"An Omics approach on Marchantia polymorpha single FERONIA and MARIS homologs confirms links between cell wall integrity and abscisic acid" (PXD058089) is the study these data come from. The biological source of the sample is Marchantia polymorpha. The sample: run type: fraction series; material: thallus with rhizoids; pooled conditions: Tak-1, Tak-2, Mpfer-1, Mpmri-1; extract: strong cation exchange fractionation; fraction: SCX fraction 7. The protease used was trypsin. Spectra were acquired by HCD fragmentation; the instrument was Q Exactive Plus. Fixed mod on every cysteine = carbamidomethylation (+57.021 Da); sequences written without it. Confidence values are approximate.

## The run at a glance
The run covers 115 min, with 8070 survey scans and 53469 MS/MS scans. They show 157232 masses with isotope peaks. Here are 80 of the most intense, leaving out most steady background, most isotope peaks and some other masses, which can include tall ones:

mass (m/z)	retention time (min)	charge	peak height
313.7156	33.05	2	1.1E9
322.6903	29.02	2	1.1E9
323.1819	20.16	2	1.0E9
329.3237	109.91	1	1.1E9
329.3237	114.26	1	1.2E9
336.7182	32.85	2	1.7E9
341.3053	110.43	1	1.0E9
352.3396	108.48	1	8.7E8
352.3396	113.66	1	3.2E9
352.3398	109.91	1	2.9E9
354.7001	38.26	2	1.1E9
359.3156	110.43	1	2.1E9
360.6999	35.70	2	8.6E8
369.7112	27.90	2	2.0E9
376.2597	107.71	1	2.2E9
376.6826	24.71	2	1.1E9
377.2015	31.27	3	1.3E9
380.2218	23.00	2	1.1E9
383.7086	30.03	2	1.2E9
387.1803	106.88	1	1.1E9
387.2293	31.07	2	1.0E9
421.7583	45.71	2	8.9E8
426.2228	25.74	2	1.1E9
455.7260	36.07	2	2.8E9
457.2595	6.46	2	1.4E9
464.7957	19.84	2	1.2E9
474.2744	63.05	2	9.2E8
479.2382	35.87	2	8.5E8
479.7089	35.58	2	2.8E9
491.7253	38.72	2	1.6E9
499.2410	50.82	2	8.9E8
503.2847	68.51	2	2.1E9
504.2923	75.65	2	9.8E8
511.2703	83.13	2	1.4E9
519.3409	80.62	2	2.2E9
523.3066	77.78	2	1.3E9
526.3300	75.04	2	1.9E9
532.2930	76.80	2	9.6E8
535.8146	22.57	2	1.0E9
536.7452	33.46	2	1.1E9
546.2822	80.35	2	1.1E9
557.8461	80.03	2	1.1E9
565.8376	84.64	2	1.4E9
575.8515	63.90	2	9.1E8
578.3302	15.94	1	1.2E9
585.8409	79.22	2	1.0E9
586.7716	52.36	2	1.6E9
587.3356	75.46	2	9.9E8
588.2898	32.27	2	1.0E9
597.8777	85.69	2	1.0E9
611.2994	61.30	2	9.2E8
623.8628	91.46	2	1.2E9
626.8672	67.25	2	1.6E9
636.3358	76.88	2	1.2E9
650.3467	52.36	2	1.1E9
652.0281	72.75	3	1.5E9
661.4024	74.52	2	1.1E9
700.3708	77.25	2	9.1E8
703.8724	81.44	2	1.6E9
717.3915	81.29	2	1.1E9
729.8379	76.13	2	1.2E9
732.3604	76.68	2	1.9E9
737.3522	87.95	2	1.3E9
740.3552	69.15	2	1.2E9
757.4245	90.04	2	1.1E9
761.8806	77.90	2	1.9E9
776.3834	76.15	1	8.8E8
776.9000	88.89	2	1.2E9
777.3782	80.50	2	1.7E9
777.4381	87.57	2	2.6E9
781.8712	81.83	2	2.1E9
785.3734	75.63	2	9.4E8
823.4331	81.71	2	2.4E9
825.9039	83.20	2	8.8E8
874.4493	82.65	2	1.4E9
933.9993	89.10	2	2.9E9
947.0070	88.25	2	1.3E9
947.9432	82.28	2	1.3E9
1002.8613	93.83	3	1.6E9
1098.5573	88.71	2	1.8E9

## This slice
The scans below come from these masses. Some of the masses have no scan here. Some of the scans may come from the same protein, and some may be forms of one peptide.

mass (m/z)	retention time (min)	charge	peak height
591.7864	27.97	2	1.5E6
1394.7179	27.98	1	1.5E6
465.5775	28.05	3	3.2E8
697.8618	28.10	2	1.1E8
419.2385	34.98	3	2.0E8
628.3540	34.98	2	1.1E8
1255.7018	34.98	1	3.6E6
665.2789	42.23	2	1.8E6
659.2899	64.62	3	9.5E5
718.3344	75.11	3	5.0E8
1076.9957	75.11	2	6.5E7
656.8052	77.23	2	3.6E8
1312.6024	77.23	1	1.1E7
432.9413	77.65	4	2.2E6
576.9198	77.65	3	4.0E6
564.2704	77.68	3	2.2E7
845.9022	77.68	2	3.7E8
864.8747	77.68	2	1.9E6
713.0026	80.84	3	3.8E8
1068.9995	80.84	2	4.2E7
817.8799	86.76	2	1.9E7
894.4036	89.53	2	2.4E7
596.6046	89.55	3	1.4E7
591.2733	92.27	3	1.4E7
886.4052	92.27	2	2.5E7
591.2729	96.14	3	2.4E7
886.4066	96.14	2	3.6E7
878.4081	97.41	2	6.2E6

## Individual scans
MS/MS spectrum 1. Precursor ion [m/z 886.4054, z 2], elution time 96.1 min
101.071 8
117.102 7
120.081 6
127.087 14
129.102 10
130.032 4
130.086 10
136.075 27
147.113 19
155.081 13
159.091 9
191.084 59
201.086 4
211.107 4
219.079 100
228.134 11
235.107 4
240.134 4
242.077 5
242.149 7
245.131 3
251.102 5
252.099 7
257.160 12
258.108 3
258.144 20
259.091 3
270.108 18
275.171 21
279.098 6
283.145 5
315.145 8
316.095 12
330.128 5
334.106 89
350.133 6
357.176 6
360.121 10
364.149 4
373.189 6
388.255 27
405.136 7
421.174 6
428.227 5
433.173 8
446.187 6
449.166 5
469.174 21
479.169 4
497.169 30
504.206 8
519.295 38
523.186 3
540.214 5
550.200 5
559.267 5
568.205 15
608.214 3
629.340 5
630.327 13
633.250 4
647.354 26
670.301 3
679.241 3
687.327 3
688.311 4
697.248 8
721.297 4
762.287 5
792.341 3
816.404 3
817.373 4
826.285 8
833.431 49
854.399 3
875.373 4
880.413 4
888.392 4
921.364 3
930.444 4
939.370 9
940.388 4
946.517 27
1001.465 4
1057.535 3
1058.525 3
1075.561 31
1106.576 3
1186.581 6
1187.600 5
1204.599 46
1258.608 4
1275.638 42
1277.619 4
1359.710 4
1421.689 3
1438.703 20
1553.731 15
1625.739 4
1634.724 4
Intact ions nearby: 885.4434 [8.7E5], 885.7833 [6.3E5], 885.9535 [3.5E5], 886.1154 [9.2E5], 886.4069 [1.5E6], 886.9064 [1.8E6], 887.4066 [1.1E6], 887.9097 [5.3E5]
Candidates:
#1 M(ox)ADYAEELWQMLQK: 0.99
Protein: Ferredoxin--NADP reductase, chloroplastic (AXG93_3612s1120, A0A176WBD1)
Fragment ions:
101.07	imm. Q
129.10	y1-H2O
130.09	y1-NH3
136.08	imm. Y
147.11	y1
155.08	b2-CH4SO
159.09	imm. W
191.08	a2
201.09	int. AE
219.08	b2
235.11	int. YA
242.15	int. LQ
245.13	int. ML
251.10	int. DY-CO
257.16	y2-H2O
258.14	y2-NH3
259.09	int. EE
270.11	b3-CH4SO
275.17	y2
279.10	int. DY
315.15	int. WQ
316.10	b3-H2O
330.13	int. AEE
334.11	b3
350.13	int. ADY
364.15	int. YAE
373.19	int. QML
388.26	y3
421.17	int. ADYA
428.23	int. LWQ
433.17	b4-CH4SO
446.19	int. WQM
469.17	a4
497.17	b4
504.21	b5-CH4SO
519.30	y4
540.21	a5
550.20	b5-H2O
559.27	int. LWQM
568.21	b5
630.33	y5-NH3
633.25	b6-CH4SO
647.35	y5
679.24	b6-H2O
697.25	b6
762.29	b7-CH4SO
816.40	y6-NH3
826.29	b7
833.43	y6
854.40	parent-CH4SO²⁺
875.37	b8-CH4SO
921.36	b8-H2O
939.37	b8
946.52	y7
1058.53	y8-NH3
1075.56	y8
1186.58	y9-H2O
1204.60	y9
1258.61	y10-NH3
1275.64	y10
1438.70	y11
1553.73	y12

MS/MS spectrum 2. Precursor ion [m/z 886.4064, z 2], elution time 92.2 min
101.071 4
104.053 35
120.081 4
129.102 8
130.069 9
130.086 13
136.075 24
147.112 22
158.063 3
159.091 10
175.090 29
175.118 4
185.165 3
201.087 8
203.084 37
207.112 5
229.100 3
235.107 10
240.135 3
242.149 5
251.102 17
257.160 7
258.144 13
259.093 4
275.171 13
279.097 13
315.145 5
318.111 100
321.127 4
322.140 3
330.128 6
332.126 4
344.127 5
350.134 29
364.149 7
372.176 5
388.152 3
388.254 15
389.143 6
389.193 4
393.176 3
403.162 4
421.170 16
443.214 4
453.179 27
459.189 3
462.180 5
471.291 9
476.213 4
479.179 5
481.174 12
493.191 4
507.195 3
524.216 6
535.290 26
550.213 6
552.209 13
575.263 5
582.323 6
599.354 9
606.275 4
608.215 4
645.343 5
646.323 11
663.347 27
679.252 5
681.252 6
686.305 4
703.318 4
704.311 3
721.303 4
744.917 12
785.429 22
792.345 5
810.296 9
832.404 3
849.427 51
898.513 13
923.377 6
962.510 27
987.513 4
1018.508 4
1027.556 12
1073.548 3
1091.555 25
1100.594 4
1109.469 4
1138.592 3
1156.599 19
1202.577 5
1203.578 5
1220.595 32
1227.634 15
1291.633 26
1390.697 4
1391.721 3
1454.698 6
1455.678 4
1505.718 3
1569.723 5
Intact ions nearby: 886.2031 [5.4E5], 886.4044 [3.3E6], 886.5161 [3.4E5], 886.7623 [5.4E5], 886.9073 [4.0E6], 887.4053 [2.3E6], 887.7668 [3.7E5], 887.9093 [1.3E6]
Same precursor as scan 1, but 4 min earlier. A modification may sit on another residue here, which would move the fragments between the two sites. The peaks in common include that scan's y1, y2 and y3.
Candidates:
#1 MADYAEELWQM(ox)LQK: 0.99
Protein: Ferredoxin--NADP reductase, chloroplastic (AXG93_3612s1120, A0A176WBD1)
Fragment ions:
101.07	imm. Q
104.05	imm. M
129.10	y1-H2O
130.09	y1-NH3
136.08	imm. Y
147.11	y1
159.09	imm. W
175.09	a2
201.09	int. AE
203.08	b2
207.11	int. YA-CO
235.11	int. YA
242.15	int. LQ
251.10	int. DY-CO
257.16	y2-H2O
258.14	y2-NH3
259.09	int. EE
275.17	y2
279.10	int. DY
315.15	int. WQ
318.11	b3
330.13	int. AEE
350.13	int. ADY
364.15	int. YAE
372.18	int. EEL
388.25	y3
421.17	int. ADYA
443.21	int. AEEL
453.18	a4
462.18	int. WQM(ox)
471.29	y4-CH4SO
479.18	int. DYAE
481.17	b4
493.19	int. YAEE
524.22	a5
535.29	y4
552.21	b5
575.26	int. LWQM(ox)
599.35	y5-CH4SO
646.32	y10²⁺
663.35	y5
681.25	b6
785.43	y6-CH4SO
810.30	b7
832.40	y6-NH3
849.43	y6
898.51	y7-CH4SO
923.38	b8
962.51	y7
1027.56	y8-CH4SO
1073.55	y8-H2O
1091.56	y8
1156.60	y9-CH4SO
1202.58	y9-H2O
1203.58	y9-NH3
1220.60	y9
1227.63	y10-CH4SO
1291.63	y10
1390.70	y11-CH4SO
1454.70	y11
1505.72	y12-CH4SO
1569.72	y12

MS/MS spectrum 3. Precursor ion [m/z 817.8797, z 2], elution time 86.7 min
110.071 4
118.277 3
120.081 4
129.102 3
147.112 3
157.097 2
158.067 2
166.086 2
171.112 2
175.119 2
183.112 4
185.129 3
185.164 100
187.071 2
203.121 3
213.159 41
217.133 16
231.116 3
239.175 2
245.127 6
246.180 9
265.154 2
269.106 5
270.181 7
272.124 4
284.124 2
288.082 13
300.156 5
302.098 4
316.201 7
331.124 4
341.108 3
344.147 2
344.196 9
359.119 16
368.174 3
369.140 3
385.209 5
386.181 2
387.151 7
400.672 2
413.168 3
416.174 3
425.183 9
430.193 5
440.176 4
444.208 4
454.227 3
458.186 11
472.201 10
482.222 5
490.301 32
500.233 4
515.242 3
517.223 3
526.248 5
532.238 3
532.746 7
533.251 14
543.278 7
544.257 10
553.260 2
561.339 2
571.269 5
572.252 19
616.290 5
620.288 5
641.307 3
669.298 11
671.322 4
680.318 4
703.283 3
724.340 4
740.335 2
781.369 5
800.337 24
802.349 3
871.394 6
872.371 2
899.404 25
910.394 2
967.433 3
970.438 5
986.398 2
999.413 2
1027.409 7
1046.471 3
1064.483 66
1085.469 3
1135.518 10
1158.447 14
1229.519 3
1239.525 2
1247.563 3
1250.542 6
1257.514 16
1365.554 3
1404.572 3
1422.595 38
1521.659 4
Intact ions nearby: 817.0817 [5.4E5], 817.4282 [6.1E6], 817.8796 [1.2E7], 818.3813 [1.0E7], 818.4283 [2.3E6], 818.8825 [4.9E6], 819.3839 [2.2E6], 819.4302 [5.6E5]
Candidates:
#1 IVGDDAPGETFHMVF: 0.99
Protein: Ferredoxin--NADP reductase, chloroplastic (AXG93_3612s1120, A0A176WBD1)
Fragment ions:
110.07	imm. H
120.08	imm. F
129.10	int. VG-CO
157.10	int. VG
166.09	y1
185.16	a2
187.07	int. DA
203.12	int. MV-CO
213.16	b2
231.12	int. MV
265.15	y2
269.11	int. HM
270.18	b3
272.12	int. VGD
284.12	int. DAP
288.08	int. GDD
302.10	int. DDA
359.12	int. GDDA
368.17	int. HMV
385.21	b4
386.18	int. TFH
387.15	int. VGDD
416.17	int. FHM
482.22	b5-H2O
500.23	b5
515.24	y4-H2O
517.22	int. TFHM
532.24	int. PGETF
532.75	y9²⁺
533.25	y4
543.28	a6
553.26	b6-H2O
571.27	b6
620.29	b12²⁺
669.30	int. PGETFH
680.32	y5
781.37	y6
967.43	y8
1046.47	y9-H2O
1064.48	y9
1135.52	y10
1250.54	y11
1404.57	y13-H2O
1422.60	y13
1521.66	y14

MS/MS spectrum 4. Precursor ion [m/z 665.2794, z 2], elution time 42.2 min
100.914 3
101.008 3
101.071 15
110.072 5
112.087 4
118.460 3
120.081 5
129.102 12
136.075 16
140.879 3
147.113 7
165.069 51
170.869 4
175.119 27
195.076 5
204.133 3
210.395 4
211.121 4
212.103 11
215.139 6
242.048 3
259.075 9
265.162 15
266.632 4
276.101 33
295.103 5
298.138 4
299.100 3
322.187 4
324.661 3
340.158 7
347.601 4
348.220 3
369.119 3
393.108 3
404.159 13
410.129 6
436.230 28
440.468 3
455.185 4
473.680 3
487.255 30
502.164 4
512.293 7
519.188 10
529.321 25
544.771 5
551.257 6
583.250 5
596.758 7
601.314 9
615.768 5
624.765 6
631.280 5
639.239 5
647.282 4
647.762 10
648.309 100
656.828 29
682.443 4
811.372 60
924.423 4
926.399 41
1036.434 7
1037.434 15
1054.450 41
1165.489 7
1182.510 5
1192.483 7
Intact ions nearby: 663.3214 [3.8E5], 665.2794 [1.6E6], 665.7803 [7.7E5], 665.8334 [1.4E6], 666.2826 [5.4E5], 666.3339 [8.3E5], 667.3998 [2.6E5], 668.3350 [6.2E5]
Candidates:
#1 M(ox)QQDYPDNFR: 0.99
Protein: Ferredoxin--NADP reductase, chloroplastic (AXG93_3612s1120, A0A176WBD1)
Fragment ions:
101.07	imm. Q
112.09	imm. R-NH3
120.08	imm. F
136.08	imm. Y
175.12	y1
212.10	b2-CH4SO
259.08	b2-NH3
276.10	b2
322.19	y2
324.66	y5²⁺
340.16	b3-CH4SO
404.16	b3
436.23	y3
455.19	y7-NH3²⁺
502.16	b4-NH3
519.19	b4
551.26	y4
583.25	y9-NH3²⁺
631.28	y5-NH3
648.31	y5
811.37	y6
926.40	y7
1037.43	y8-NH3
1054.45	y8
1165.49	y9-NH3
1182.51	y9

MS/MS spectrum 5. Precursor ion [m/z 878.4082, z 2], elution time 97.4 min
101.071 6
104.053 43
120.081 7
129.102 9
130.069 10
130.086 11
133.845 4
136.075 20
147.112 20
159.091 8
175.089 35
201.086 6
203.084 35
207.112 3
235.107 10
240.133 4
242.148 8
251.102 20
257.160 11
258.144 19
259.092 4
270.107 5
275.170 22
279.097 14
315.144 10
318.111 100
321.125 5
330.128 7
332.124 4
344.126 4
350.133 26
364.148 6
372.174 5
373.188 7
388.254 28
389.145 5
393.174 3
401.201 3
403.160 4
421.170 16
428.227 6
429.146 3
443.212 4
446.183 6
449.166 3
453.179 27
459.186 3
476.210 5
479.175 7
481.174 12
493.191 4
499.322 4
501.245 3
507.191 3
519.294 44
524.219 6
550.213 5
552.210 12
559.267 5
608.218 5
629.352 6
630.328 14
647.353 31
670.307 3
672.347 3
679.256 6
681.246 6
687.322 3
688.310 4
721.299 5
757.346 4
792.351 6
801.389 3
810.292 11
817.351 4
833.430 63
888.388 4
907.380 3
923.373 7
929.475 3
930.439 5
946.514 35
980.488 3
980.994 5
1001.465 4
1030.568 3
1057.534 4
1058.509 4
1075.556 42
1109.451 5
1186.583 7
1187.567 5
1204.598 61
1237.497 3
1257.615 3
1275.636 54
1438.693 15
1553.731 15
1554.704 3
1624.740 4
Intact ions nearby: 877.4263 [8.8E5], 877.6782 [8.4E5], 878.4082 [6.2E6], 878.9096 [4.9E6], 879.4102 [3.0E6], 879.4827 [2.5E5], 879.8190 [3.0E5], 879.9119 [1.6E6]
Compared with scan 1, the neutral mass is about 15.99 Da lighter. Shared peaks include scan 1's y5, y6, y7, y8, y9, y10, y11 and y12. Moved by the same mass: scan 1's b2 to 203.08, b3 to 318.11, b4 to 481.17, b5 to 552.21, b6 to 681.25.
Candidates:
#1 MADYAEELWQMLQK: 0.99
Protein: Ferredoxin--NADP reductase, chloroplastic (AXG93_3612s1120, A0A176WBD1)
Fragment ions:
101.07	imm. Q
104.05	imm. M
129.10	y1-H2O
130.09	y1-NH3
136.08	imm. Y
147.11	y1
159.09	imm. W
175.09	a2
201.09	int. AE
203.08	b2
207.11	int. YA-CO
235.11	int. YA
242.15	int. LQ
251.10	int. DY-CO
257.16	y2-H2O
258.14	y2-NH3
259.09	int. EE
275.17	y2
279.10	int. DY
315.14	int. WQ
318.11	b3
330.13	int. AEE
350.13	int. ADY
364.15	int. YAE
372.17	int. EEL
373.19	int. QML
388.25	y3
421.17	int. ADYA
428.23	int. LWQ
443.21	int. AEEL
446.18	int. WQM
453.18	a4
479.18	int. DYAE
481.17	b4
493.19	int. YAEE
501.25	int. QMLQ
519.29	y4
524.22	a5
552.21	b5
559.27	int. LWQM
630.33	y5-NH3
647.35	y5
681.25	b6
810.29	b7
833.43	y6
923.37	b8
946.51	y7
1075.56	y8
1109.45	b9
1186.58	y9-H2O
1187.57	y9-NH3
1204.60	y9
1257.62	y10-H2O
1275.64	y10
1438.69	y11
1553.73	y12

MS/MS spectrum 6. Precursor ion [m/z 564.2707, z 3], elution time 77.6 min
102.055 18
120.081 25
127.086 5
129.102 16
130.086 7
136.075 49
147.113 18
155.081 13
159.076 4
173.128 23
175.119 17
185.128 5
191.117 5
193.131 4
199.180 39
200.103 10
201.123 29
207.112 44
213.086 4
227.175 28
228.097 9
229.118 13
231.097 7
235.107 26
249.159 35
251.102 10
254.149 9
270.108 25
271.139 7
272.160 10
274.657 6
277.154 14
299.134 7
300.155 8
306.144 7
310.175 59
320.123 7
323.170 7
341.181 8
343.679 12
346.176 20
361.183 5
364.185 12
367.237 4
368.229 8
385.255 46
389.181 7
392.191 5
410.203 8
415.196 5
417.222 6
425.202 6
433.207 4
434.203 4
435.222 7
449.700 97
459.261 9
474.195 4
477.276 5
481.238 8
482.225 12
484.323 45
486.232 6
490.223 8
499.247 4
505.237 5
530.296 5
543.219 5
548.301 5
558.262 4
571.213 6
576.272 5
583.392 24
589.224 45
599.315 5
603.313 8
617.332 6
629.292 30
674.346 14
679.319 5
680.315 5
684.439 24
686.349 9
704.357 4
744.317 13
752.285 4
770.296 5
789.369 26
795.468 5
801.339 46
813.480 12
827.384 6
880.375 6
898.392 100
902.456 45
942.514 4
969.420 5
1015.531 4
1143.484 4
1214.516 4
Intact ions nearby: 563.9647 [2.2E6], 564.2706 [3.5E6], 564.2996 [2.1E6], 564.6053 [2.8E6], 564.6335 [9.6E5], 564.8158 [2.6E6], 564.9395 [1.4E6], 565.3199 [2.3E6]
Candidates:
#1 LYSIASSAPGDFGDYK: 0.99
Protein: Ferredoxin--NADP reductase, chloroplastic (AXG93_3612s1120, A0A176WBD1)
Fragment ions:
120.08	imm. F
127.09	int. PG-CO
129.10	y1-H2O
130.09	y1-NH3
136.08	imm. Y
147.11	y1
155.08	int. PG
159.08	int. AS
173.13	int. SI-CO
185.13	int. IA
201.12	int. SI
249.16	a2
251.10	int. YS
254.15	int. SIA-H2O
270.11	int. PGD
272.16	int. SIA
277.15	b2
306.14	y5-H2O²⁺
310.18	y2
320.12	int. GDF
346.18	b3-H2O
364.19	b3
425.20	y3
435.22	int. YSIA
449.70	y8²⁺
459.26	b4-H2O
474.20	int. PGDFG
482.23	y4
530.30	b5-H2O
548.30	b5
558.26	parent-H2O³⁺
589.22	int. PGDFGD
617.33	b6-H2O
629.29	y5
704.36	b7-H2O
744.32	y6
801.34	y7
880.38	y8-H2O
898.39	y8
969.42	y9
1143.48	y11
1214.52	y12
Likely also present: LLLDAIEGER [z=2] - y1 175.12, b2 227.18, y3 361.18, y4 490.22, y6 674.35, y7 789.37, y8 902.46

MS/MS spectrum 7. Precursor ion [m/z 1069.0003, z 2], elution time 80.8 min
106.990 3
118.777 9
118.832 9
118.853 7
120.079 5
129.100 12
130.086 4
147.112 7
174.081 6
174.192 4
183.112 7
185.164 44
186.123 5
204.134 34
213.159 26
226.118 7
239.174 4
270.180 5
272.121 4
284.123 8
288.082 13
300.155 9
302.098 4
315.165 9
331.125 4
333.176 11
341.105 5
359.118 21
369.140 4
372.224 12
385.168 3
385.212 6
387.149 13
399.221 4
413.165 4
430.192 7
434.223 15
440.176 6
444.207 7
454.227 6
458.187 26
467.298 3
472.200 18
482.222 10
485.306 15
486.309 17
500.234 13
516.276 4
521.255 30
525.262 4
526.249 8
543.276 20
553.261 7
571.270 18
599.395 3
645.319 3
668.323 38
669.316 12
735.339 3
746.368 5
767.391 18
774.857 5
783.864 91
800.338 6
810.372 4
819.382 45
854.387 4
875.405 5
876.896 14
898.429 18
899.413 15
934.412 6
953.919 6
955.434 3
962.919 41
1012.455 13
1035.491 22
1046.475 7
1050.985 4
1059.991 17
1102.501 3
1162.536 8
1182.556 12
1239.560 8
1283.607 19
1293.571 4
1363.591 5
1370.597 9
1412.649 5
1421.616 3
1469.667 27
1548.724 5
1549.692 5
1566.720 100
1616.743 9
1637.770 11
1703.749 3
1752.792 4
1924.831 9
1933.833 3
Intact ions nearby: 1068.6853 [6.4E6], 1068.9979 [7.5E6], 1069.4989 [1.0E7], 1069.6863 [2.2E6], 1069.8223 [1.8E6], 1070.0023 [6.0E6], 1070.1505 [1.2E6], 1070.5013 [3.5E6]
Compared with scan 3, this peptide measures about 502.24 Da heavier. Recurring here: that scan's b2, b3, b5 and b6. Moved by the same mass: that scan's y2 to 767.39 (y7 here), y4 to 1035.49 (y9 here), y5 to 1182.56 (y10 here), y6 to 1283.61 (y11 here), y9 to 1566.72 (y14 here).
Candidates:
#1 IVGDDAPGETFHMVFSTEGK: 0.99
Protein: Ferredoxin--NADP reductase, chloroplastic (AXG93_3612s1120, A0A176WBD1)
Fragment ions:
120.08	imm. F
129.10	y1-H2O
130.09	y1-NH3
147.11	y1
185.16	a2
186.12	y2-H2O
204.13	y2
213.16	b2
226.12	int. APG
270.18	b3
272.12	int. VGD
284.12	int. DAP
288.08	int. GDD
302.10	int. DDA
315.17	y3-H2O
333.18	y3
359.12	int. GDDA
385.17	int. PGET
387.15	int. VGDD
434.22	y4
482.22	b5-H2O
500.23	b5
521.26	y5
543.28	a6
553.26	b6-H2O
571.27	b6
668.32	b7
735.34	b14²⁺
767.39	y7
774.86	y14-H2O²⁺
783.86	y14²⁺
810.37	y15-H2O²⁺
819.38	y15²⁺
854.39	b9
876.90	y16²⁺
898.43	y8
934.41	y17²⁺
953.92	y18-H2O²⁺
955.43	b10
962.92	y18²⁺
1012.46	y19²⁺
1035.49	y9
1059.99	parent-H2O²⁺
1102.50	b11
1182.56	y10
1239.56	b12
1283.61	y11
1370.60	b13
1412.65	y12
1469.67	b14
1548.72	y14-H2O
1549.69	y14-NH3
1566.72	y14
1616.74	b15
1637.77	y15
1752.79	y16
1924.83	y18

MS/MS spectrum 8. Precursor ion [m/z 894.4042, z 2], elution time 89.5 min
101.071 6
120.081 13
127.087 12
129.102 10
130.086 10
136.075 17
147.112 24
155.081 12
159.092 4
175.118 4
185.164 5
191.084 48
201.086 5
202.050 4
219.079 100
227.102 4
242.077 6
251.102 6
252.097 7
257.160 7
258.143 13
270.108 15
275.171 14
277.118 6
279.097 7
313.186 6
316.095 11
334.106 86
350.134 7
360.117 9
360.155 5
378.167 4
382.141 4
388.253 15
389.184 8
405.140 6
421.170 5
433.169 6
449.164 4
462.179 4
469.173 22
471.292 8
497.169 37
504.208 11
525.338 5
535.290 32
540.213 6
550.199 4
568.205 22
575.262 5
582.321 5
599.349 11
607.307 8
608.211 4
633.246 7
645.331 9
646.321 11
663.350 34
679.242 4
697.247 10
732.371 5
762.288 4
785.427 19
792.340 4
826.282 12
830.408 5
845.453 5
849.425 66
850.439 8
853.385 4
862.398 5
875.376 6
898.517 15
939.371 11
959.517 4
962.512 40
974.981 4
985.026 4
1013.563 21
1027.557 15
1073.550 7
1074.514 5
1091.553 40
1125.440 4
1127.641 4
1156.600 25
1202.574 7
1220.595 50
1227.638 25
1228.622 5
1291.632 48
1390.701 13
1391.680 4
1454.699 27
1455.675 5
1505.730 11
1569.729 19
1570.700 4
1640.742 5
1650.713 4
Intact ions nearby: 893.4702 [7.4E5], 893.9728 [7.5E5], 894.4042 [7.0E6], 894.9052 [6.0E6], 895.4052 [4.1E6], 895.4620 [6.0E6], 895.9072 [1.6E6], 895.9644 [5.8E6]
Compared with scan 2, the neutral mass is about 16.00 Da heavier. Recurring here: scan 2's y6, y7, y8, y9, y10, y10²⁺, y11 and y12. Shifted by that mass: scan 2's b2 to 219.08, b3 to 334.11, b4 to 497.17, b5 to 568.21, b6 to 697.25.
Candidates:
#1 M(ox)ADYAEELWQM(ox)LQK: 0.99
Protein: Ferredoxin--NADP reductase, chloroplastic (AXG93_3612s1120, A0A176WBD1)
Fragment ions:
101.07	imm. Q
129.10	y1-H2O
130.09	y1-NH3
136.08	imm. Y
147.11	y1
155.08	b2-CH4SO
159.09	imm. W
191.08	a2
201.09	int. AE
219.08	b2
251.10	int. DY-CO
257.16	y2-H2O
258.14	y2-NH3
270.11	b3-CH4SO
275.17	y2
279.10	int. DY
316.10	b3-H2O
334.11	b3
350.13	int. ADY
388.25	y3
389.18	int. QM(ox)L
421.17	int. ADYA
433.17	b4-CH4SO
462.18	int. WQM(ox)
469.17	a4
471.29	y4-CH4SO
497.17	b4
504.21	b5-CH4SO
535.29	y4
540.21	a5
550.20	b5-H2O
568.21	b5
575.26	int. LWQM(ox)
599.35	y5-CH4SO
633.25	b6-CH4SO
646.32	y10²⁺
663.35	y5
679.24	b6-H2O
697.25	b6
762.29	b7-CH4SO
785.43	y6-CH4SO
849.43	y6
862.40	parent-CH4SO²⁺
875.38	b8-CH4SO
898.52	y7-CH4SO
939.37	b8
962.51	y7
1027.56	y8-CH4SO
1073.55	y8-H2O
1091.55	y8
1156.60	y9-CH4SO
1202.57	y9-H2O
1220.60	y9
1227.64	y10-CH4SO
1291.63	y10
1390.70	y11-CH4SO
1454.70	y11
1505.73	y12-CH4SO
1569.73	y12

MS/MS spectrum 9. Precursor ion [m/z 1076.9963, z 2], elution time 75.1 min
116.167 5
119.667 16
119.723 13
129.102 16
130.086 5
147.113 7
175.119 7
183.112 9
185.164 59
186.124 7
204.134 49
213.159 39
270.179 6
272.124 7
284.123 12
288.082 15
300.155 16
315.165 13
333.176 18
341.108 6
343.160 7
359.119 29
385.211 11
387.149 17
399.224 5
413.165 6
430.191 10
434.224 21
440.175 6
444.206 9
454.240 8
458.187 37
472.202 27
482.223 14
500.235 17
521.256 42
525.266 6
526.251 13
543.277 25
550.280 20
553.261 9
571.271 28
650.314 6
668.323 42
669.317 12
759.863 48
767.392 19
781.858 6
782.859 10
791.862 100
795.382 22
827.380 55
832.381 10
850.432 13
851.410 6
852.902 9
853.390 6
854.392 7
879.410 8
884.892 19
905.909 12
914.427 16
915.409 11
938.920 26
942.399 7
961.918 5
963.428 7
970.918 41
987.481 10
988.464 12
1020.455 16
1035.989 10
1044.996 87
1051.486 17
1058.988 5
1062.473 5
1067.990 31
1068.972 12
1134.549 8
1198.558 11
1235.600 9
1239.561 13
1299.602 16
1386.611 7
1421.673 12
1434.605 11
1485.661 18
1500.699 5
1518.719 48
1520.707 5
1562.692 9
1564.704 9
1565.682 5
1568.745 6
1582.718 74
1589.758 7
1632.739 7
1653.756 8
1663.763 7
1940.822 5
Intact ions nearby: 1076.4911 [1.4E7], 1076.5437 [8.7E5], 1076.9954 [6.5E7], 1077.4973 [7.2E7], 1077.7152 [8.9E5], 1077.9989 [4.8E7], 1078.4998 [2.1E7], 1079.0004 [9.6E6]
Relative to scan 7, this peptide measures about 15.99 Da heavier. The peaks in common include that scan's b9, b12, y1, y2, y3, y4, y5 and y7. Shifted by that mass: scan 7's b14 to 1485.66, b15 to 1632.74, y8 to 914.43, y9 to 1051.49, y10 to 1198.56.
Candidates:
#1 IVGDDAPGETFHM(ox)VFSTEGK: 0.99
Protein: Ferredoxin--NADP reductase, chloroplastic (AXG93_3612s1120, A0A176WBD1)
Fragment ions:
129.10	y1-H2O
130.09	y1-NH3
147.11	y1
185.16	a2
186.12	y2-H2O
204.13	y2
213.16	b2
270.18	b3
272.12	int. VGD
284.12	int. DAP
288.08	int. GDD
315.17	y3-H2O
333.18	y3
359.12	int. GDDA
385.21	b4
387.15	int. VGDD
434.22	y4
482.22	b5-H2O
500.24	b5
521.26	y5
543.28	a6
553.26	b6-H2O
571.27	b6
668.32	b7
759.86	y14-CH4SO²⁺
767.39	y7
782.86	y14-H2O²⁺
791.86	y14²⁺
795.38	y15-CH4SO²⁺
827.38	y15²⁺
850.43	y8-CH4SO
854.39	b9
884.89	y16²⁺
914.43	y8
938.92	y18-CH4SO²⁺
942.40	y17²⁺
961.92	y18-H2O²⁺
970.92	y18²⁺
987.48	y9-CH4SO
1020.46	y19²⁺
1045.00	parent-CH4SO²⁺
1051.49	y9
1067.99	parent-H2O²⁺
1134.55	y10-CH4SO
1198.56	y10
1235.60	y11-CH4SO
1239.56	b12
1299.60	y11
1421.67	y13-CH4SO
1485.66	b14
1518.72	y14-CH4SO
1564.70	y14-H2O
1565.68	y14-NH3
1568.75	b15-CH4SO
1582.72	y14
1589.76	y15-CH4SO
1632.74	b15
1653.76	y15
1940.82	y18

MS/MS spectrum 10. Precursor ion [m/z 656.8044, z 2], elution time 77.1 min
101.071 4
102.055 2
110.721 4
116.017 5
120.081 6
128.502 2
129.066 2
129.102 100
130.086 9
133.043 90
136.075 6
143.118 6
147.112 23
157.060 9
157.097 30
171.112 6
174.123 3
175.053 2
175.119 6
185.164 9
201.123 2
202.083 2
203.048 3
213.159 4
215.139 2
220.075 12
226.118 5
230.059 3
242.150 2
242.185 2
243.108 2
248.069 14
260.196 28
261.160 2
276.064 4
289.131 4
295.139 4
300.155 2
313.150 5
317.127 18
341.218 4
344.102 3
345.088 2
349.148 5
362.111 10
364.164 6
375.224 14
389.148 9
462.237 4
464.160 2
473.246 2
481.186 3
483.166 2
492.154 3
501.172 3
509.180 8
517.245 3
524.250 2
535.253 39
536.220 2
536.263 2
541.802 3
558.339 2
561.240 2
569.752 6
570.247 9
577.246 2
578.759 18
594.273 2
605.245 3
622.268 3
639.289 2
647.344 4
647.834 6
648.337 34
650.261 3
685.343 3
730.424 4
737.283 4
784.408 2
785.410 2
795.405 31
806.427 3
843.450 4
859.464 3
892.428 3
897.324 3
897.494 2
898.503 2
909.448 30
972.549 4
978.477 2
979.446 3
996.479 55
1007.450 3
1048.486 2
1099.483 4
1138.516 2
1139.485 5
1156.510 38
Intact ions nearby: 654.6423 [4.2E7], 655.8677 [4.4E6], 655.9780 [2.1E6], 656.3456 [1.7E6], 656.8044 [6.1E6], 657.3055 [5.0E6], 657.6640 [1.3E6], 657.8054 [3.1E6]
Candidates:
#1 GVCSNFLCDLK: 0.99
Protein: Ferredoxin--NADP reductase, chloroplastic (AXG93_3612s1120, A0A176WBD1)
Fragment ions:
120.08	imm. F
129.10	a2
130.09	y1-NH3
133.04	imm. C(cam)
147.11	y1
157.10	b2
202.08	int. SN
220.08	int. CS-CO
230.06	int. CS-H2O
242.19	y2-H2O
248.07	int. CS
260.20	y2
261.16	int. FL
276.06	int. CD
289.13	a3
317.13	b3
344.10	int. CSN-H2O
349.15	int. SNF
362.11	int. CSN
375.22	y3
389.15	int. LCD
462.24	int. SNFL
501.17	b5-NH3
509.18	int. CSNF
517.25	y4-H2O
535.25	y4
536.22	int. FLCD
569.75	y9-H2O²⁺
570.25	y9-NH3²⁺
578.76	y9²⁺
648.34	y5
795.41	y6
892.43	y7-NH3
909.45	y7
978.48	y8-H2O
979.45	y8-NH3
996.48	y8
1139.49	y9-NH3
1156.51	y9

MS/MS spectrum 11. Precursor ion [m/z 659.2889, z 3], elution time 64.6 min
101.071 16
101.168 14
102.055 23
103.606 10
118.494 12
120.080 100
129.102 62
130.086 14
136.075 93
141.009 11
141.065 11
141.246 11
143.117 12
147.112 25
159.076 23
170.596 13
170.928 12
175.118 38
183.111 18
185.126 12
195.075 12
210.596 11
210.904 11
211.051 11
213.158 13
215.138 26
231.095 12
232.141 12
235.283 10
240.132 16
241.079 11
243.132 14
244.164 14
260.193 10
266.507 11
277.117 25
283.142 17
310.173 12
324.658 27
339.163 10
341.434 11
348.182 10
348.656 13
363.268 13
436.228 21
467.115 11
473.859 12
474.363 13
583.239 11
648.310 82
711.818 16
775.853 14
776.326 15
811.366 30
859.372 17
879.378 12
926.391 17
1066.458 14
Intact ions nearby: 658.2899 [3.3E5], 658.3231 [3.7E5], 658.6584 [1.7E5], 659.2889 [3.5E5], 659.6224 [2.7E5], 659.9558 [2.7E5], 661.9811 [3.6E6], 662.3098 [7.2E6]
Against scan 4, the neutral mass is about 646.30 Da heavier. Recurring here: scan 4's y1, y3, y5, y5²⁺, y6 and y7.
Candidates:
#1 EEFEKMQQDYPDNFR: 0.90
Protein: Ferredoxin--NADP reductase, chloroplastic (AXG93_3612s1120, A0A176WBD1)
Fragment ions:
101.07	imm. Q
102.06	a1
120.08	imm. F
136.08	imm. Y
175.12	y1
231.10	a2
241.08	b2-H2O
277.12	int. EF
324.66	y5²⁺
436.23	y3
583.24	b9²⁺
648.31	y5
776.33	b6-H2O
811.37	y6
859.37	y13²⁺
926.39	y7

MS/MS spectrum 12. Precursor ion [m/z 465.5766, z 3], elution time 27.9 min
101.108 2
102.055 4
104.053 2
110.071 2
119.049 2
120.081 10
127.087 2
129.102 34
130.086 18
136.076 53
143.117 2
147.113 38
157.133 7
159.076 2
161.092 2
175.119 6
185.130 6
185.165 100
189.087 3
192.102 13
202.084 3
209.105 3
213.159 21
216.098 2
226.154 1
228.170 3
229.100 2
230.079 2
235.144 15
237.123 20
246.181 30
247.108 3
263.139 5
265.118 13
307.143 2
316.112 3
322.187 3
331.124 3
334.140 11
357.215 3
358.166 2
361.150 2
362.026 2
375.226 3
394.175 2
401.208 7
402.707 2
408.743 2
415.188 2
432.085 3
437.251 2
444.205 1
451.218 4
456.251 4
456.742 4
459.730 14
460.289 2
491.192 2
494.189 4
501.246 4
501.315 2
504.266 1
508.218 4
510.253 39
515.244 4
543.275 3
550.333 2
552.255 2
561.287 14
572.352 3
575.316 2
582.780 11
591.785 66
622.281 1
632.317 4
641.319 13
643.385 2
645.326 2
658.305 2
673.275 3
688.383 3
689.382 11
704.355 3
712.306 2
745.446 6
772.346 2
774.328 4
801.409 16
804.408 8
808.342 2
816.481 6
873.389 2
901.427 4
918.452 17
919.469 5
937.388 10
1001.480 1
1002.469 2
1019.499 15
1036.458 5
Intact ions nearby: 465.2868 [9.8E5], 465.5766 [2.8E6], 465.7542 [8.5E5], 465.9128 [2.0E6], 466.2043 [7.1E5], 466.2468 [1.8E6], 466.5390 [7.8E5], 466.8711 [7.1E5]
Candidates:
#1 LVYTNDKGEEVK: 0.99
Protein: Ferredoxin--NADP reductase, chloroplastic (AXG93_3612s1120, A0A176WBD1)
Fragment ions:
101.11	imm. K
102.06	imm. E
129.10	y1-H2O
130.09	y1-NH3
136.08	imm. Y
147.11	y1
185.17	a2
202.08	int. ND-CO
213.16	b2
216.10	int. TN
228.17	y2-H2O
230.08	int. ND
235.14	int. VY-CO
237.12	int. YT-CO
246.18	y2
247.11	int. YT-H2O
263.14	int. VY
265.12	int. YT
316.11	int. GEE
331.12	int. TND
357.22	y3-H2O
375.23	y3
402.71	y7²⁺
444.21	int. KGEE
451.22	y8-NH3²⁺
459.73	y8²⁺
494.19	int. YTND
501.25	y9-H2O²⁺
504.27	y4
510.25	y9²⁺
543.28	y5-H2O
561.29	y5
582.78	y10-H2O²⁺
591.79	y10²⁺
632.32	y11-H2O²⁺
641.32	y11²⁺
689.38	y6
804.41	y7
901.43	y8-NH3
918.45	y8
1001.48	y9-H2O
1002.47	y9-NH3
1019.50	y9

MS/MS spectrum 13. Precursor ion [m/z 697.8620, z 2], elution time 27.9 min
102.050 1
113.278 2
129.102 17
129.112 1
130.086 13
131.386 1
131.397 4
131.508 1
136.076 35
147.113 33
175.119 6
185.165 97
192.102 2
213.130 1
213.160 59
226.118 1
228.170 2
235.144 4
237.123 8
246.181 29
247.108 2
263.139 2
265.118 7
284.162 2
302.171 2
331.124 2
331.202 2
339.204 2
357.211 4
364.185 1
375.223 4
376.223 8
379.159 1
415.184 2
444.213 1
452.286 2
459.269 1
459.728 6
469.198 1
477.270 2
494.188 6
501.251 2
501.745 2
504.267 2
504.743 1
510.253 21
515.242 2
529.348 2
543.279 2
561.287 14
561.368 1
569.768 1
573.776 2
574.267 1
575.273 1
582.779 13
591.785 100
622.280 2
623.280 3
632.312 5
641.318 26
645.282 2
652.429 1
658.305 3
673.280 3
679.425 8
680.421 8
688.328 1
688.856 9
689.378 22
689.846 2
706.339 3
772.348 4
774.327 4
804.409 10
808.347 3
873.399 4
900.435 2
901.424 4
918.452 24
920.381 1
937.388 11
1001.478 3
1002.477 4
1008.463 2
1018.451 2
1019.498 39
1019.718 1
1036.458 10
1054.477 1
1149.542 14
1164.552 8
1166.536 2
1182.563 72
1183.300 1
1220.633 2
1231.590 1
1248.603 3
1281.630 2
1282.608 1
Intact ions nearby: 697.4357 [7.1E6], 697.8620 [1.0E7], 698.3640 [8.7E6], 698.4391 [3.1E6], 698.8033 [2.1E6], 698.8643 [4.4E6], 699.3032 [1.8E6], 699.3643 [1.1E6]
Same neutral mass as scan 12, at another charge and at about the same time. Recurring here: scan 12's y6, y7, y8, y8²⁺, y9, y9²⁺, y10²⁺ and y11²⁺.
Candidates:
#1 LVYTNDKGEEVK: 0.99
Protein: Ferredoxin--NADP reductase, chloroplastic (AXG93_3612s1120, A0A176WBD1)
Fragment ions:
129.10	y1-H2O
130.09	y1-NH3
136.08	imm. Y
147.11	y1
185.17	a2
213.16	b2
228.17	y2-H2O
235.14	int. VY-CO
237.12	int. YT-CO
246.18	y2
247.11	int. YT-H2O
263.14	int. VY
265.12	int. YT
331.12	int. TND
357.21	y3-H2O
364.19	int. VYT
375.22	y3
376.22	b3
379.16	int. YTN
415.18	int. GEEV
459.73	y8²⁺
477.27	b4
494.19	int. YTND
501.25	y9-H2O²⁺
501.75	b9-H2O²⁺
504.27	y4
510.25	y9²⁺
543.28	y5-H2O
561.29	y5
575.27	b10²⁺
582.78	y10-H2O²⁺
591.79	y10²⁺
632.31	y11-H2O²⁺
641.32	y11²⁺
688.33	b6-H2O
688.86	parent-H2O²⁺
689.38	y6
706.34	b6
804.41	y7
900.44	y8-H2O
901.42	y8-NH3
918.45	y8
1019.50	y9
1149.54	b10
1164.55	y10-H2O
1182.56	y10
1231.59	b11-NH3
1248.60	b11
1281.63	y11

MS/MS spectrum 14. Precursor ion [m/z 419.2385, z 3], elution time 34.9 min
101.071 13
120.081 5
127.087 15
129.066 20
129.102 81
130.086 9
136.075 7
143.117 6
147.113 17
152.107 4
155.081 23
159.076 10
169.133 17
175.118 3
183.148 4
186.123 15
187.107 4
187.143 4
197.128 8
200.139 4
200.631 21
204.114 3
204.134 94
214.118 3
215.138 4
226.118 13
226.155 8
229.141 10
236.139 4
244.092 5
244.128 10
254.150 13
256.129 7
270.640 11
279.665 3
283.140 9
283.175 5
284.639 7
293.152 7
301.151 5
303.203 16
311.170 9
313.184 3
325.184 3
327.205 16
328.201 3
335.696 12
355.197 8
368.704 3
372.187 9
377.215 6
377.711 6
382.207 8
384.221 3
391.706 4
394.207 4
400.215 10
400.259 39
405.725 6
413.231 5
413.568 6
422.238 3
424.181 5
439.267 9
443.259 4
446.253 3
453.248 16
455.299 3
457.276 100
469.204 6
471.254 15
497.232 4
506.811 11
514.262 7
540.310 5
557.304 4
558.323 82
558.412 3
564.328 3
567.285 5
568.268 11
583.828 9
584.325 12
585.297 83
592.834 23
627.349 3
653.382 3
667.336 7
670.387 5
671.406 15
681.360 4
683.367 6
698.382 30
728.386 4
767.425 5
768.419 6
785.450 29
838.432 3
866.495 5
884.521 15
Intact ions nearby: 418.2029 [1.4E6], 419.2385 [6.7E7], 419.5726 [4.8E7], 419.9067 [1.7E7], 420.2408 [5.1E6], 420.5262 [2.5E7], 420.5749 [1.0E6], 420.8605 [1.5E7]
Candidates:
#1 AGDKVNLTGPVGK: 0.99
Protein: Ferredoxin--NADP reductase, chloroplastic (AXG93_3612s1120, A0A176WBD1)
Fragment ions:
101.07	a2
127.09	int. GP-CO
129.07	b2
129.10	y1-H2O
130.09	y1-NH3
147.11	y1
152.11	y3²⁺
155.08	int. GP
159.08	int. TG
169.13	int. PV-CO
186.12	y2-H2O
187.11	y2-NH3
187.14	int. LT-CO
197.13	int. PV
200.63	y4²⁺
204.13	y2
214.12	int. VN
215.14	int. LT
229.14	y5²⁺
244.09	b3
244.13	int. DK
254.15	int. GPV
256.13	int. TGP
279.67	y6²⁺
284.64	b6-NH3²⁺
293.15	b6²⁺
301.15	int. GDK
303.20	y3
311.17	int. GPVG
327.21	y7-H2O²⁺
355.20	int. TGPV
372.19	b4
384.22	y8-H2O²⁺
391.71	b8-NH3²⁺
400.22	b8²⁺
400.26	y4
413.23	parent-H2O³⁺
413.57	parent-H2O³⁺ iso1
443.26	a5
453.25	b5-H2O
455.30	int. KVNL
457.28	y5
471.25	b5
506.81	y10²⁺
540.31	y6-H2O
557.30	a6
558.32	y6
564.33	y11²⁺
567.29	b6-H2O
568.27	b6-NH3
583.83	y12-H2O²⁺
584.33	y12-NH3²⁺
585.30	b6
592.83	y12²⁺
670.39	a7
671.41	y7
681.36	b7-NH3
698.38	b7
768.42	y8-NH3
785.45	y8
838.43	b9-H2O
884.52	y9

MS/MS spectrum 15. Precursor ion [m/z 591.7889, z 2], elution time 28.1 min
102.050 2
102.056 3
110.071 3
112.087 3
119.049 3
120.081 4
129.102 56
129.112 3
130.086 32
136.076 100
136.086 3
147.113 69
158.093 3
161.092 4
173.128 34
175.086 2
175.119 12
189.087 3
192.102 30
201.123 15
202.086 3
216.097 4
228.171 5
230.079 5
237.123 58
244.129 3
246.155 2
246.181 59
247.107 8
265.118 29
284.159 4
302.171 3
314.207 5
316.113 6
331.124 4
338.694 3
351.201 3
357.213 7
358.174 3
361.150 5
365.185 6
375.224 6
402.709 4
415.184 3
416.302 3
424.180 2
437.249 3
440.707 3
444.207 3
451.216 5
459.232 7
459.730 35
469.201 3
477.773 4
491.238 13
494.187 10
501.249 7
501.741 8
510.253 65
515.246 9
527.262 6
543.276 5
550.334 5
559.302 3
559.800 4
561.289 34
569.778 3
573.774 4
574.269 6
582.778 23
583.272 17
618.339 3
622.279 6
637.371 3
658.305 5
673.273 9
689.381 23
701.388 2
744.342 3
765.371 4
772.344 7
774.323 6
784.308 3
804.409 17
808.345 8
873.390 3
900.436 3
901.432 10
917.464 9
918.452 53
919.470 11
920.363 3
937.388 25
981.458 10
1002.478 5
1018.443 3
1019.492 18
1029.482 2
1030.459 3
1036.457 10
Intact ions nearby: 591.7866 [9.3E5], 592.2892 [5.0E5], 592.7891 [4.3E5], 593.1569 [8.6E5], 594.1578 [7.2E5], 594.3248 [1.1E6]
Against scan 12, the neutral mass is about 212.14 Da lighter. Recurring here: scan 12's y5, y6, y7, y7²⁺, y8, y8²⁺, y9 and y9²⁺.
Candidates:
#1 YTNDKGEEVK: 0.90
Protein: Ferredoxin--NADP reductase, chloroplastic (AXG93_3612s1120, A0A176WBD1)
Fragment ions:
102.06	imm. E
129.10	y1-H2O
130.09	y1-NH3
136.08	imm. Y
147.11	y1
216.10	int. TN
228.17	y2-H2O
230.08	int. ND
237.12	a2
244.13	int. DK
246.18	y2
247.11	b2-H2O
265.12	b2
316.11	int. GEE
331.12	int. TND
357.21	y3-H2O
358.17	int. NDK
361.15	b3-H2O
375.22	y3
402.71	y7²⁺
415.18	int. GEEV
444.21	int. KGEE
451.22	y8-NH3²⁺
459.73	y8²⁺
469.20	b8²⁺
494.19	b4
501.25	y9-H2O²⁺
501.74	y9-NH3²⁺
510.25	y9²⁺
543.28	y5-H2O
561.29	y5
582.78	parent-H2O²⁺
583.27	parent-NH3²⁺
622.28	b5
689.38	y6
804.41	y7
808.35	b7
900.44	y8-H2O
901.43	y8-NH3
918.45	y8
920.36	b8-NH3
937.39	b8
1002.48	y9-NH3
1018.44	b9-H2O
1019.49	y9
1036.46	b9

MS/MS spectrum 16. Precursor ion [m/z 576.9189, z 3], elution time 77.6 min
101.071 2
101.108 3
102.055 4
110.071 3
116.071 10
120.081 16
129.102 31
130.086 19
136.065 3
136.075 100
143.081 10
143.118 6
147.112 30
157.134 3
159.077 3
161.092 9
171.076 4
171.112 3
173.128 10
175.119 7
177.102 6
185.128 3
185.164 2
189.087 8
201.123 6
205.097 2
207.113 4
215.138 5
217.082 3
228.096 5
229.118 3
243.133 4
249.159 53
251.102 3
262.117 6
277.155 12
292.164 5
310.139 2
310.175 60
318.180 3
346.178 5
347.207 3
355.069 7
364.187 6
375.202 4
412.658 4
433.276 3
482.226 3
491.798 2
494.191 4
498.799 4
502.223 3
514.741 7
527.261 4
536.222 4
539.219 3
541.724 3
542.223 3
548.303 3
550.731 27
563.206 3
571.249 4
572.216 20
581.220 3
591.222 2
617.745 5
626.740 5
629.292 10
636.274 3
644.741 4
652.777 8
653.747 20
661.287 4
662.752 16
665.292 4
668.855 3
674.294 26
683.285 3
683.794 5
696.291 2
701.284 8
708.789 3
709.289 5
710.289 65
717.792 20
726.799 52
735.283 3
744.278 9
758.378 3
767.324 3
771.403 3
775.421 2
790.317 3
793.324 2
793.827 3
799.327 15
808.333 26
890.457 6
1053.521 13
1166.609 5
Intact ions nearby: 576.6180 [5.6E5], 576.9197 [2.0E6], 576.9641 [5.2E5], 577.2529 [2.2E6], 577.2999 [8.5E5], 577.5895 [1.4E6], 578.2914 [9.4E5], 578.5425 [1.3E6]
Compared with scan 6, the neutral mass is about 37.94 Da heavier. The peaks in common include scan 6's b2, b3, b5, y1, y2, y4 and y5.
Candidates:
#1 LYSIASSAPGDFGDYK with a calcium ion in place of two protons (+37.947 Da) (unlocalised): 0.90
Protein: Ferredoxin--NADP reductase, chloroplastic (AXG93_3612s1120, A0A176WBD1)
Fragment ions:
101.11	imm. K
120.08	imm. F
129.10	y1-H2O
130.09	y1-NH3
136.08	imm. Y
147.11	y1
157.13	int. IA-CO
159.08	int. AS
173.13	int. SI-CO
177.10	int. FG-CO
185.13	int. IA
201.12	int. SI
205.10	int. FG
249.16	a2
251.10	int. YS
277.16	b2
292.16	y2-H2O
310.18	y2
346.18	b3-H2O
364.19	b3
482.23	y4
539.22	y15³⁺
548.30	b5
571.25	parent-NH3³⁺
591.22	y11²⁺
617.75	y12-H2O²⁺
626.74	y12²⁺
629.29	y5
683.29	y13²⁺
717.79	y14-H2O²⁺
726.80	y14²⁺
799.33	y15-H2O²⁺
808.33	y15²⁺
890.46	b9

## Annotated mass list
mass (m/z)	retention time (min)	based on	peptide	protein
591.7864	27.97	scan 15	YTNDKGEEVK	Ferredoxin--NADP reductase, chloroplastic (A0A176WBD1)
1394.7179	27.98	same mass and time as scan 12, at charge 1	LVYTNDKGEEVK	Ferredoxin--NADP reductase, chloroplastic (A0A176WBD1)
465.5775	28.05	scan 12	LVYTNDKGEEVK	Ferredoxin--NADP reductase, chloroplastic (A0A176WBD1)
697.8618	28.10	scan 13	LVYTNDKGEEVK	Ferredoxin--NADP reductase, chloroplastic (A0A176WBD1)
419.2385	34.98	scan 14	AGDKVNLTGPVGK	Ferredoxin--NADP reductase, chloroplastic (A0A176WBD1)
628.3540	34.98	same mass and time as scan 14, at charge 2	AGDKVNLTGPVGK	Ferredoxin--NADP reductase, chloroplastic (A0A176WBD1)
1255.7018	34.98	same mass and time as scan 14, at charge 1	AGDKVNLTGPVGK	Ferredoxin--NADP reductase, chloroplastic (A0A176WBD1)
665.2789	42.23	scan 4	M(ox)QQDYPDNFR	Ferredoxin--NADP reductase, chloroplastic (A0A176WBD1)
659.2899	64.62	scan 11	EEFEKMQQDYPDNFR	Ferredoxin--NADP reductase, chloroplastic (A0A176WBD1)
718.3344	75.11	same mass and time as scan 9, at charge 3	IVGDDAPGETFHM(ox)VFSTEGK	Ferredoxin--NADP reductase, chloroplastic (A0A176WBD1)
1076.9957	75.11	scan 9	IVGDDAPGETFHM(ox)VFSTEGK	Ferredoxin--NADP reductase, chloroplastic (A0A176WBD1)
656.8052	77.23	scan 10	GVCSNFLCDLK	Ferredoxin--NADP reductase, chloroplastic (A0A176WBD1)
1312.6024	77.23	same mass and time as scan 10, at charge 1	GVCSNFLCDLK	Ferredoxin--NADP reductase, chloroplastic (A0A176WBD1)
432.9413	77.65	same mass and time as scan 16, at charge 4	LYSIASSAPGDFGDYK with a calcium ion in place of two protons (+37.947 Da) (unlocalised)	Ferredoxin--NADP reductase, chloroplastic (A0A176WBD1)
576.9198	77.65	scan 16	LYSIASSAPGDFGDYK with a calcium ion in place of two protons (+37.947 Da); the site is not settled	Ferredoxin--NADP reductase, chloroplastic (A0A176WBD1)
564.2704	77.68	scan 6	LYSIASSAPGDFGDYK	Ferredoxin--NADP reductase, chloroplastic (A0A176WBD1)
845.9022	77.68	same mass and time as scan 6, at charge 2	LYSIASSAPGDFGDYK	Ferredoxin--NADP reductase, chloroplastic (A0A176WBD1)
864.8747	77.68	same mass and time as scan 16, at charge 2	LYSIASSAPGDFGDYK with a calcium ion in place of two protons (+37.947 Da); the site is not settled	Ferredoxin--NADP reductase, chloroplastic (A0A176WBD1)
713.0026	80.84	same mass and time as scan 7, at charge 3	IVGDDAPGETFHMVFSTEGK	Ferredoxin--NADP reductase, chloroplastic (A0A176WBD1)
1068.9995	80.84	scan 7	IVGDDAPGETFHMVFSTEGK	Ferredoxin--NADP reductase, chloroplastic (A0A176WBD1)
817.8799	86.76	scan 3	IVGDDAPGETFHMVF	Ferredoxin--NADP reductase, chloroplastic (A0A176WBD1)
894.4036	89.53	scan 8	M(ox)ADYAEELWQM(ox)LQK	Ferredoxin--NADP reductase, chloroplastic (A0A176WBD1)
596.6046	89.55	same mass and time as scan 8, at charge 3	M(ox)ADYAEELWQM(ox)LQK	Ferredoxin--NADP reductase, chloroplastic (A0A176WBD1)
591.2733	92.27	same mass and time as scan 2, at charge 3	MADYAEELWQM(ox)LQK	Ferredoxin--NADP reductase, chloroplastic (A0A176WBD1)
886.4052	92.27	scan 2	MADYAEELWQM(ox)LQK	Ferredoxin--NADP reductase, chloroplastic (A0A176WBD1)
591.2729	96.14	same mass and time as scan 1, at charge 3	M(ox)ADYAEELWQMLQK	Ferredoxin--NADP reductase, chloroplastic (A0A176WBD1)
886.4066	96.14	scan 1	M(ox)ADYAEELWQMLQK	Ferredoxin--NADP reductase, chloroplastic (A0A176WBD1)
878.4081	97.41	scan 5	MADYAEELWQMLQK	Ferredoxin--NADP reductase, chloroplastic (A0A176WBD1)

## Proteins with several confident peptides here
- Scans 1, 2, 3, 4, 5, 6, 7, 8, 9, 10, 11, 12, 13, 14, 15 and 16: 10 peptides of Ferredoxin--NADP reductase, chloroplastic (AXG93_3612s1120, A0A176WBD1). These scans cover residues 107-126, 153-168, 177-212, 273-287 and 310-323 of its 373 residues.